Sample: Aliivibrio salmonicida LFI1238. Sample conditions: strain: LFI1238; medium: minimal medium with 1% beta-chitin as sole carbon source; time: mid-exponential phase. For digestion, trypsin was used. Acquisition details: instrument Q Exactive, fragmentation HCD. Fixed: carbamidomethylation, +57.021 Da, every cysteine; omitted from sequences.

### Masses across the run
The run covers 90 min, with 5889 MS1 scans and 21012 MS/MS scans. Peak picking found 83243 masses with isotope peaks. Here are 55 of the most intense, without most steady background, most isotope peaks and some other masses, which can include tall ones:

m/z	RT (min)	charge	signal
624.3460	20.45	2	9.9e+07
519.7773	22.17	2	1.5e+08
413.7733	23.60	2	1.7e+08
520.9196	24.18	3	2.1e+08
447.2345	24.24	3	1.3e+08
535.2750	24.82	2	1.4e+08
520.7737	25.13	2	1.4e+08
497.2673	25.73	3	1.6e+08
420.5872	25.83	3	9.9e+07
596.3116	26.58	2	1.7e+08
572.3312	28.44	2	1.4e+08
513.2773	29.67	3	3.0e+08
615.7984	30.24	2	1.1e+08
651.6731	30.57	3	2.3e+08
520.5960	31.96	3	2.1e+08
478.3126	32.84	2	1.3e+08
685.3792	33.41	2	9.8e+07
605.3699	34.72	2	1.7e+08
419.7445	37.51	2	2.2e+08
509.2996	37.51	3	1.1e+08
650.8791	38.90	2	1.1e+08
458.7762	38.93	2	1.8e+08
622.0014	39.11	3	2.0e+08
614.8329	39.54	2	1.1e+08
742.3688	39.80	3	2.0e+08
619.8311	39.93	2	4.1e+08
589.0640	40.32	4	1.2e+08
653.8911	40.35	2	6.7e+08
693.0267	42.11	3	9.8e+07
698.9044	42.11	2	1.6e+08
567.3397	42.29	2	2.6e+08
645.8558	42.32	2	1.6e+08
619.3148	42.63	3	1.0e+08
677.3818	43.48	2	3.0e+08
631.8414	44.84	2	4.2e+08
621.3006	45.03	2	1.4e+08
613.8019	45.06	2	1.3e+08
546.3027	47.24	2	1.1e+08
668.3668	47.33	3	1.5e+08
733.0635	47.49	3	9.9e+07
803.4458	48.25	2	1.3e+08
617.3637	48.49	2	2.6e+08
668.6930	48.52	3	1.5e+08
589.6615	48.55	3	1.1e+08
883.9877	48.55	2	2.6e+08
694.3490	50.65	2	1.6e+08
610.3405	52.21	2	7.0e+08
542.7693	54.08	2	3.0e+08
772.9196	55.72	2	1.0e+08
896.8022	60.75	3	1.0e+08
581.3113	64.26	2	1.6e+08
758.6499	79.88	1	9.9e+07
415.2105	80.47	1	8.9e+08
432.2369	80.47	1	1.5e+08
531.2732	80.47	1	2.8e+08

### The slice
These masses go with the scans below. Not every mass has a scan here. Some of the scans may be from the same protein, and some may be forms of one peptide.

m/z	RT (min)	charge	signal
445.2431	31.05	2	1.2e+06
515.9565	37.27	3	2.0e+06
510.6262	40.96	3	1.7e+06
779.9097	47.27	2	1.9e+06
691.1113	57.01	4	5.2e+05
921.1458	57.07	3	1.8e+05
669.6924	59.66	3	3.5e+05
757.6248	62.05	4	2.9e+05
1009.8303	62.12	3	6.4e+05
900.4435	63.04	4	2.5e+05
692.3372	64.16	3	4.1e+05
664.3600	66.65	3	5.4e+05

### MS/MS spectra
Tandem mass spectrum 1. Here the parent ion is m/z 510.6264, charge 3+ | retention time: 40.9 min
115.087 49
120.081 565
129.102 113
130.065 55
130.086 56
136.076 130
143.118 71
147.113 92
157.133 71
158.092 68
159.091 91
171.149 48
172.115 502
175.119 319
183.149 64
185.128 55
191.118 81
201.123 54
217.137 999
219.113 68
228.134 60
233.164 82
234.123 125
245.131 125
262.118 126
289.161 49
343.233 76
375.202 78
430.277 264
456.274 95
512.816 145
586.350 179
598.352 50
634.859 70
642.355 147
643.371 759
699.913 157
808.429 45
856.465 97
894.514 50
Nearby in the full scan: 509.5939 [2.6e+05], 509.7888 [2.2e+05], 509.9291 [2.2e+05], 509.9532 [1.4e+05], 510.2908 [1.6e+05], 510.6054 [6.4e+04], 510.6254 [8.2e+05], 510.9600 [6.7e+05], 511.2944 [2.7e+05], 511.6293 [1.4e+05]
Peptide: MINFLLRPDIAAR, confident, 99%
Marked peaks:
115.087 49 ?
120.081 565 immonium F
129.102 113 ?
130.065 55 ?
130.086 56 ?
136.076 130 ?
143.118 71 ?
147.113 92 ?
157.133 71 internal IA-CO
158.092 68 y1-NH3
159.091 91 ?
171.149 48 ?
172.115 502 ?
175.119 319 y1
183.149 64 ?
185.128 55 internal IA
191.118 81 ?
201.123 54 ?
217.137 999 a2
219.113 68 ?
228.134 60 internal IN
233.164 82 ?
234.123 125 internal NF-CO
245.131 125 b2
262.118 126 internal NF
289.161 49 ?
343.233 76 ?
375.202 78 internal INF
430.277 264 y4
456.274 95 y8^2+
512.816 145 y9^2+
586.350 179 y10^2+
598.352 50 ?
634.859 70 y11-NH3^2+
642.355 147 y6
643.371 759 y11^2+
699.913 157 y12^2+
808.429 45 ?
856.465 97 ?
894.514 50 y8-NH3

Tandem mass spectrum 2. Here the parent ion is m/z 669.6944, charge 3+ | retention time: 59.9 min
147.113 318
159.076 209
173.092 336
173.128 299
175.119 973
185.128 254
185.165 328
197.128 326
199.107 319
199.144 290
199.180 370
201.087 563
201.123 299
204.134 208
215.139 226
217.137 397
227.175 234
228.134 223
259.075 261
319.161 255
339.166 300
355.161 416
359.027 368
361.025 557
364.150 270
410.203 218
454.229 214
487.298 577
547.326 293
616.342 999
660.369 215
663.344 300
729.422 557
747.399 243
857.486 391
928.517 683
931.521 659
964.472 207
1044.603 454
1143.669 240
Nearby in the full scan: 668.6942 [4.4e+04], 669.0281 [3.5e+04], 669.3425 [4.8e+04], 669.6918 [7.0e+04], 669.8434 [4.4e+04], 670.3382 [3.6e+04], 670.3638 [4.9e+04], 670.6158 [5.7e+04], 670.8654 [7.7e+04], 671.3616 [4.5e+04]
Peptide: AEYLTQM[Oxidation]LLAQIEAIQR, confident, 99%
Marked peaks:
147.113 318 ?
159.076 209 ?
173.092 336 a2
173.128 299 ?
175.119 973 y1
185.128 254 ?
185.165 328 ?
197.128 326 ?
199.107 319 ?
199.144 290 ?
199.180 370 ?
201.087 563 b2
201.123 299 ?
204.134 208 ?
215.139 226 ?
217.137 397 ?
227.175 234 ?
228.134 223 ?
259.075 261 ?
319.161 255 ?
339.166 300 ?
355.161 416 ?
359.027 368 ?
361.025 557 ?
364.150 270 b3
410.203 218 ?
454.229 214 ?
487.298 577 y4
547.326 293 ?
616.342 999 y5
660.369 215 ?
663.344 300 ?
729.422 557 y6
747.399 243 ?
857.486 391 y7
928.517 683 y8
931.521 659 ?
964.472 207 ?
1044.603 454 ?
1143.669 240 ?

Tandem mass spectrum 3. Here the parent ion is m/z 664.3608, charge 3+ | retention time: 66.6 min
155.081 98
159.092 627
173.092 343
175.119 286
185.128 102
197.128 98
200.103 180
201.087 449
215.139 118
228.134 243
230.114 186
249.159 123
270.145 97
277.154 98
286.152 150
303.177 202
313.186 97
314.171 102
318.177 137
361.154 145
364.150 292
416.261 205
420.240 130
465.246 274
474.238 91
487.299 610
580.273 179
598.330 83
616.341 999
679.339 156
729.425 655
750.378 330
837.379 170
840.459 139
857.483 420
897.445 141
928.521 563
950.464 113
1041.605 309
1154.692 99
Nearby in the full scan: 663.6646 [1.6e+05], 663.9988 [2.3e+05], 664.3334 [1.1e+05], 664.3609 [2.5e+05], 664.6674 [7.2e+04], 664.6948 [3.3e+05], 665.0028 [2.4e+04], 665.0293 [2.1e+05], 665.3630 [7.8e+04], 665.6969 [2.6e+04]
Relative to scan 2, the neutral mass is about 16.00 Da lighter. Shared peaks include scan 2's b2, b3, y1, y4, y5, y6, y7 and y8.
Peptide: AEYLTQMLLAQIEAIQR, confident, 99%
Marked peaks:
155.081 98 ?
159.092 627 ?
173.092 343 a2
175.119 286 y1
185.128 102 internal LA
197.128 98 internal LT-H2O
200.103 180 internal AQ
201.087 449 b2
215.139 118 internal LT
228.134 243 ?
230.114 186 internal TQ
249.159 123 internal YL-CO
270.145 97 ?
277.154 98 internal YL
286.152 150 y2-NH3
303.177 202 y2
313.186 97 internal LAQ
314.171 102 internal IEA
318.177 137 ?
361.154 145 internal TQM
364.150 292 b3
416.261 205 y3
420.240 130 y7-H2O^2+
465.246 274 ?
474.238 91 internal LTQM
487.299 610 y4
580.273 179 ?
598.330 83 y5-H2O
616.341 999 y5
679.339 156 ?
729.425 655 y6
750.378 330 ?
837.379 170 b7
840.459 139 y7-NH3
857.483 420 y7
897.445 141 ?
928.521 563 y8
950.464 113 b8
1041.605 309 y9
1154.692 99 y10
Probable second peptide in the scan: VQLSSIYDWFAVDFGNK (3+, m/z 663.67): 228.13 b2 | 318.18 y3 | 465.25 y4 | 580.27 y5 | 679.34 y6 | 750.38 y7 | 897.45 y8

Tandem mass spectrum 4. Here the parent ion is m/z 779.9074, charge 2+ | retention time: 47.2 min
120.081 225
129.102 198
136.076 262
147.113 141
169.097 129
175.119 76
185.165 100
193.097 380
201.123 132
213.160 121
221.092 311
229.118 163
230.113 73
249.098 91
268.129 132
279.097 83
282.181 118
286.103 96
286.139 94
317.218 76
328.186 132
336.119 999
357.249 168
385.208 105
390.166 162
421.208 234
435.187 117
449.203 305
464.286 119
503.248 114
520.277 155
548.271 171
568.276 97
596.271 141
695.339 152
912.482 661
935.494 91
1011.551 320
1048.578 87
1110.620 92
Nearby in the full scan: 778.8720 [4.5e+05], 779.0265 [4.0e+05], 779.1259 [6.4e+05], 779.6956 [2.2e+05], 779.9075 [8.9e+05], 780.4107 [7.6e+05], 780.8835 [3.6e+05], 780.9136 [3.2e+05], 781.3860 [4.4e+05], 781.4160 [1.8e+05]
Peptide: GYDLVVPSTYFVAK, probable, 90%
Marked peaks:
120.081 225 immonium F
129.102 198 y1-H2O
136.076 262 immonium Y
147.113 141 y1
169.097 129 ?
175.119 76 ?
185.165 100 internal LV-CO
193.097 380 a2
201.123 132 y2-NH3
213.160 121 internal LV
221.092 311 b2
229.118 163 internal DL
230.113 73 ?
249.098 91 ?
268.129 132 internal PST-H2O
279.097 83 internal YD
282.181 118 ?
286.103 96 ?
286.139 94 internal PST
317.218 76 y3
328.186 132 internal DLV
336.119 999 b3
357.249 168 ?
385.208 105 internal VPST
390.166 162 ?
421.208 234 a4
435.187 117 ?
449.203 305 b4
464.286 119 y4
503.248 114 ?
520.277 155 a5
548.271 171 b5
568.276 97 ?
596.271 141 internal PSTYF
695.339 152 internal PSTYFV
912.482 661 y8
935.494 91 ?
1011.551 320 y9
1048.578 87 ?
1110.620 92 y10

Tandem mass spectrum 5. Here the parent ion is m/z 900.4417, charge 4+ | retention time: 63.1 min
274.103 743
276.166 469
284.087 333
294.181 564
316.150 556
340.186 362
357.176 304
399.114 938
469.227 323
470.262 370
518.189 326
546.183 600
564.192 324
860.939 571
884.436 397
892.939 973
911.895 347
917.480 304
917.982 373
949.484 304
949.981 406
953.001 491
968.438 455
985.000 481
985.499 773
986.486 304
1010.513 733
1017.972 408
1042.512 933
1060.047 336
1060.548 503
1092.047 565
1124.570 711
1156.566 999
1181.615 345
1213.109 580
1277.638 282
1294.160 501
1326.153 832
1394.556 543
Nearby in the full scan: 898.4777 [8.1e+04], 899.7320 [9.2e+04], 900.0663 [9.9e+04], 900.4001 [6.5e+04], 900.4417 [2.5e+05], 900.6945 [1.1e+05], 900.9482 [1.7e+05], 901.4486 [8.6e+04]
Peptide: GIATSLTGDMPEIEVDAINEALQALHM[Oxidation]RAEETR at M+1, probable, 90%
Marked peaks:
274.103 743 internal TGD
276.166 469 y2
284.087 333 ?
294.181 564 ?
316.150 556 ?
340.186 362 internal PEI
357.176 304 internal INE
399.114 938 ?
469.227 323 internal PEIE
470.262 370 ?
518.189 326 ?
546.183 600 ?
564.192 324 ?
860.939 571 y15-CH4SO^2+
884.436 397 y23^3+
892.939 973 y15^2+
911.895 347 ?
917.480 304 y16-CH4SO^2+
917.982 373 y16-CH4SO^2+ isotope
949.484 304 y16^2+
949.981 406 y16^2+ isotope
953.001 491 y17-CH4SO^2+
968.438 455 ?
985.000 481 y17^2+
985.499 773 y17^2+ isotope
986.486 304 ?
1010.513 733 y18-CH4SO^2+
1017.972 408 ?
1042.512 933 y18^2+
1060.047 336 y19-CH4SO^2+
1060.548 503 y19-CH4SO^2+ isotope
1092.047 565 y19^2+
1124.570 711 y20-CH4SO^2+
1156.566 999 y20^2+
1181.615 345 ?
1213.109 580 y21^2+
1277.638 282 y22^2+
1294.160 501 y23-CH4SO^2+
1326.153 832 y23^2+
1394.556 543 ?

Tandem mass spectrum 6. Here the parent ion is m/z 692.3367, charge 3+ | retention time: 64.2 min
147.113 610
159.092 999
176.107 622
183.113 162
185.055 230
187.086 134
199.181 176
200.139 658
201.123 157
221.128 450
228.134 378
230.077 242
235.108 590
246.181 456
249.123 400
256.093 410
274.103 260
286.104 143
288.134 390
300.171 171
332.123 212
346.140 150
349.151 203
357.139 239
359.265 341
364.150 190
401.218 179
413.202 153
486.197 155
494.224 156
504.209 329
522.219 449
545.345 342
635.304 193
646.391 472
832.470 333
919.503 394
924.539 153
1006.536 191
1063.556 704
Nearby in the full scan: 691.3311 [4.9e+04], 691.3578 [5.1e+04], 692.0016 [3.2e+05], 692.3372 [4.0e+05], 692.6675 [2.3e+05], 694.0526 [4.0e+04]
Peptide: unknown

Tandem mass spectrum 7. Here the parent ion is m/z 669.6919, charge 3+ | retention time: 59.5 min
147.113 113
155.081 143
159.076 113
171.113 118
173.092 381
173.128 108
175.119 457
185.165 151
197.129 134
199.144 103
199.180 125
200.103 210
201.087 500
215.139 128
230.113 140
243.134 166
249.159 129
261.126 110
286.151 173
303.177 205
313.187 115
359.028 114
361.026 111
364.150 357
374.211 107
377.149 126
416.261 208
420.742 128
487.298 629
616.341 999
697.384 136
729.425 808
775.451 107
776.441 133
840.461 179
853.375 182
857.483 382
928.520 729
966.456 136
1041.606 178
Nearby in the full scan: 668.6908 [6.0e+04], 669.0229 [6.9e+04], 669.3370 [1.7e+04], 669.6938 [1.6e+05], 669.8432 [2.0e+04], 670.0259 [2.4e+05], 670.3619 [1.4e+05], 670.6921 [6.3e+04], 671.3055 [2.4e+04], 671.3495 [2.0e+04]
The same precursor as scan 2 and at about the same time. Shared peaks include scan 2's b2, b3, y1, y4, y5, y6, y7 and y8.
Peptide: AEYLTQM[Oxidation]LLAQIEAIQR, confident, 99%
Marked peaks:
147.113 113 ?
155.081 143 ?
159.076 113 ?
171.113 118 ?
173.092 381 a2
173.128 108 ?
175.119 457 y1
185.165 151 ?
197.129 134 internal LT-H2O
199.144 103 ?
199.180 125 ?
200.103 210 internal AQ
201.087 500 b2
215.139 128 internal LT
230.113 140 internal TQ
243.134 166 internal IE
249.159 129 ?
261.126 110 internal M[Oxidation]L
286.151 173 y2-NH3
303.177 205 y2
313.187 115 internal LAQ
359.028 114 ?
361.026 111 ?
364.150 357 b3
374.211 107 internal M[Oxidation]LL
377.149 126 internal TQM[Oxidation]
416.261 208 y3
420.742 128 ?
487.298 629 y4
616.341 999 y5
697.384 136 ?
729.425 808 y6
775.451 107 ?
776.441 133 ?
840.461 179 y7-NH3
853.375 182 b7
857.483 382 y7
928.520 729 y8
966.456 136 b8
1041.606 178 y9

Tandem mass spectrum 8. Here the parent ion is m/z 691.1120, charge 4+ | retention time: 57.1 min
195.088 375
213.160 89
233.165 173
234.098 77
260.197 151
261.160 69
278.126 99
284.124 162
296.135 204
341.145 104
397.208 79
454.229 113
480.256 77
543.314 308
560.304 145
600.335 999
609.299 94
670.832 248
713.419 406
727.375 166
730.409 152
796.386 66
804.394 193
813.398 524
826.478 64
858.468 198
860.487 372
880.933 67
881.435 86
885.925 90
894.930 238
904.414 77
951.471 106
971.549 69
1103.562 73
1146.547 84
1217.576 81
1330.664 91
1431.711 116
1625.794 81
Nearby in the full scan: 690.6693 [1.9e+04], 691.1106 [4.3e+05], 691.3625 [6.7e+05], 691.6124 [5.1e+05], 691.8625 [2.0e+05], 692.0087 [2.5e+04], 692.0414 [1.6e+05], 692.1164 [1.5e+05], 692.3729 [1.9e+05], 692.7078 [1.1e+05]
Peptide: GHTLAELGREFELGDYLFLGPGELK, confident, 99%
Marked peaks:
195.088 375 b2
213.160 89 ?
233.165 173 internal LF-CO
234.098 77 ?
260.197 151 y2
261.160 69 internal LF
278.126 99 b3-H2O
284.124 162 internal PGE
296.135 204 b3
341.145 104 internal GPGE
397.208 79 internal PGEL
454.229 113 ?
480.256 77 b5
543.314 308 y5
560.304 145 y10-NH3^2+
600.335 999 y6
609.299 94 b6
670.832 248 b12^2+
713.419 406 y7
727.375 166 b13^2+
730.409 152 ?
796.386 66 ?
804.394 193 b15-H2O^2+
813.398 524 b15^2+
826.478 64 ?
858.468 198 ?
860.487 372 y8
880.933 67 ?
881.435 86 ?
885.925 90 b16-H2O^2+
894.930 238 b16^2+
904.414 77 ?
951.471 106 b17^2+
971.549 69 ?
1103.562 73 ?
1146.547 84 ?
1217.576 81 ?
1330.664 91 ?
1431.711 116 ?
1625.794 81 b15

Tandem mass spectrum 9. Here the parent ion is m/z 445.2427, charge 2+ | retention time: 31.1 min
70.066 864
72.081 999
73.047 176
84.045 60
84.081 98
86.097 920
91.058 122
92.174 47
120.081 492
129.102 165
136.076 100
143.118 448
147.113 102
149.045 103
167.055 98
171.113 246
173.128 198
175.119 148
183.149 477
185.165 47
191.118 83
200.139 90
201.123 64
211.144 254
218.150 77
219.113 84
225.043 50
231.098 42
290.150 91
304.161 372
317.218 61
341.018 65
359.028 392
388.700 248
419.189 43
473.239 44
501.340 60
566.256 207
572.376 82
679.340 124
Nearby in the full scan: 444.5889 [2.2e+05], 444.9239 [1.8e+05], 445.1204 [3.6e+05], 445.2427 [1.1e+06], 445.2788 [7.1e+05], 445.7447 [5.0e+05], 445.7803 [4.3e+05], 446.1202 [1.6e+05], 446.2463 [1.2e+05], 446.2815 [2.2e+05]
Peptide: LPLFDER, confident, 99%
Marked peaks:
70.066 864 immonium P
72.081 999 ?
73.047 176 ?
84.045 60 immonium E-H2O
84.081 98 ?
86.097 920 immonium L/I
91.058 122 ?
92.174 47 ?
120.081 492 immonium F
129.102 165 ?
136.076 100 ?
143.118 448 ?
147.113 102 ?
149.045 103 ?
167.055 98 ?
171.113 246 ?
173.128 198 ?
175.119 148 y1
183.149 477 a2
185.165 47 ?
191.118 83 ?
200.139 90 ?
201.123 64 ?
211.144 254 b2
218.150 77 ?
219.113 84 ?
225.043 50 ?
231.098 42 ?
290.150 91 ?
304.161 372 y2
317.218 61 ?
341.018 65 ?
359.028 392 ?
388.700 248 y6^2+
419.189 43 y3
473.239 44 internal PLFD
501.340 60 ?
566.256 207 y4
572.376 82 ?
679.340 124 y5

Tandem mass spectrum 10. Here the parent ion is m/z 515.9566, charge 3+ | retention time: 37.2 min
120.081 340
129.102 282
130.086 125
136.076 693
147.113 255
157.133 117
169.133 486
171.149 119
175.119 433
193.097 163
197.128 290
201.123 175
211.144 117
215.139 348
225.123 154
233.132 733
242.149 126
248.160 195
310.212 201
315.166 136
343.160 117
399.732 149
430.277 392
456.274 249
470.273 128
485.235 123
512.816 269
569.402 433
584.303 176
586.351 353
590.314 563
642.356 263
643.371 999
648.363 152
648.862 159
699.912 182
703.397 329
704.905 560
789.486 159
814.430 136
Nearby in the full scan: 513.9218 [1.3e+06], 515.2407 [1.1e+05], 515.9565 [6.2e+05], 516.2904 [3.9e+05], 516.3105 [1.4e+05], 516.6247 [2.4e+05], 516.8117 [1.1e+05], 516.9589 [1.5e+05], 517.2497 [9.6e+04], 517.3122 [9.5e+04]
Compared with scan 1, this peptide measures about 15.99 Da heavier. Shared peaks include that scan's y1, y4, y6, y8^2+, y9^2+, y10^2+, y11^2+ and y12^2+.
Peptide: M[Oxidation]INFLLRPDIAAR, confident, 99%
Marked peaks:
120.081 340 immonium F
129.102 282 ?
130.086 125 ?
136.076 693 ?
147.113 255 ?
157.133 117 ?
169.133 486 ?
171.149 119 ?
175.119 433 y1
193.097 163 ?
197.128 290 b2-CH4SO
201.123 175 ?
211.144 117 ?
215.139 348 ?
225.123 154 ?
233.132 733 a2
242.149 126 ?
248.160 195 ?
310.212 201 ?
315.166 136 ?
343.160 117 ?
399.732 149 y7^2+
430.277 392 y4
456.274 249 y8^2+
470.273 128 ?
485.235 123 ?
512.816 269 y9^2+
569.402 433 ?
584.303 176 ?
586.351 353 y10^2+
590.314 563 ?
642.356 263 y6
643.371 999 y11^2+
648.363 152 ?
648.862 159 ?
699.912 182 y12^2+
703.397 329 ?
704.905 560 ?
789.486 159 ?
814.430 136 ?

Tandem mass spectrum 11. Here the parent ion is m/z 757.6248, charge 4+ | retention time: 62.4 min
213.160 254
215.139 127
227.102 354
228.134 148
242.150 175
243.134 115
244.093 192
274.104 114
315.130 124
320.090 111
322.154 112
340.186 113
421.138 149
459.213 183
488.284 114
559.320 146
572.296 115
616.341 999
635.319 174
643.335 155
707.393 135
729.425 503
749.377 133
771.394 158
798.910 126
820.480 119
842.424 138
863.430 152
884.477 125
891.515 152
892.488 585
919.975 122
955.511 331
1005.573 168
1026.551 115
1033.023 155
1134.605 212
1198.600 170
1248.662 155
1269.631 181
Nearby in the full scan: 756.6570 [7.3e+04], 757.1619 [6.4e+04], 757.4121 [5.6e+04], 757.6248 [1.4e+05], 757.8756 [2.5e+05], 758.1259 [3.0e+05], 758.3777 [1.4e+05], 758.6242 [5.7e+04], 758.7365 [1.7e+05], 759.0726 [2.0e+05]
Peptide: GIATSLTGDM[Oxidation]PEIEVDAINEALQALHM[Oxidation]R, confident, 98%
Marked peaks:
213.160 254 ?
215.139 127 ?
227.102 354 ?
228.134 148 ?
242.150 175 b3
243.134 115 ?
244.093 192 ?
274.104 114 internal TGD
315.130 124 internal NEA
320.090 111 internal GDM[Oxidation]
322.154 112 y2
340.186 113 internal PEI
421.138 149 internal TGDM[Oxidation]
459.213 183 y3
488.284 114 ?
559.320 146 ?
572.296 115 y4
616.341 999 ?
635.319 174 ?
643.335 155 y5
707.393 135 y6-CH4SO
729.425 503 ?
749.377 133 y13^2+
771.394 158 y6
798.910 126 y14^2+
820.480 119 y7-CH4SO
842.424 138 ?
863.430 152 y15^2+
884.477 125 y7
891.515 152 y8-CH4SO
892.488 585 ?
919.975 122 y16^2+
955.511 331 y8
1005.573 168 ?
1026.551 115 ?
1033.023 155 y18^2+
1134.605 212 y10-CH4SO
1198.600 170 y10
1248.662 155 ?
1269.631 181 ?

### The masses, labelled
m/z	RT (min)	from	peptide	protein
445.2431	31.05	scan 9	LPLFDER	Primosomal replication protein N (B6EJ81)
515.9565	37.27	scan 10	M[Oxidation]INFLLRPDIAAR	potD
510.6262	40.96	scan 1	MINFLLRPDIAAR	potD
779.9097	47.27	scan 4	GYDLVVPSTYFVAK	potD
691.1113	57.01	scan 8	GHTLAELGREFELGDYLFLGPGELK	rnc
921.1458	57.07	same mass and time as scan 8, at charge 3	GHTLAELGREFELGDYLFLGPGELK	rnc
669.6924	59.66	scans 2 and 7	AEYLTQM[Oxidation]LLAQIEAIQR	Primosomal replication protein N (B6EJ81)
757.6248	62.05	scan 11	GIATSLTGDM[Oxidation]PEIEVDAINEALQALHM[Oxidation]R	fklB
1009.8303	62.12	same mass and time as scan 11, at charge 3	GIATSLTGDM[Oxidation]PEIEVDAINEALQALHM[Oxidation]R	fklB
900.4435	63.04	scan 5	GIATSLTGDMPEIEVDAINEALQALHM[Oxidation]RAEETR at M+1	fklB
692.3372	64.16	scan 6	unknown	-
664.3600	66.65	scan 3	AEYLTQMLLAQIEAIQR	Primosomal replication protein N (B6EJ81)

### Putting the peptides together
- Scans 1, 4 and 10: 2 peptides of Putrescine-binding periplasmic protein (potD, B6ELV0). These scans cover residues 94-107 and 292-304 of its 362 residues.
- Scans 2, 3, 7 and 9: 2 peptides of Primosomal replication protein N (VSAL_I1127, B6EJ81). These scans cover residues 31-37 and 74-90 of its 186 residues.
- Scans 5 and 11: 2 peptides of Peptidyl-prolyl cis-trans isomerase (fklB, B6ELM8). These scans cover residues 41-73 of its 206 residues.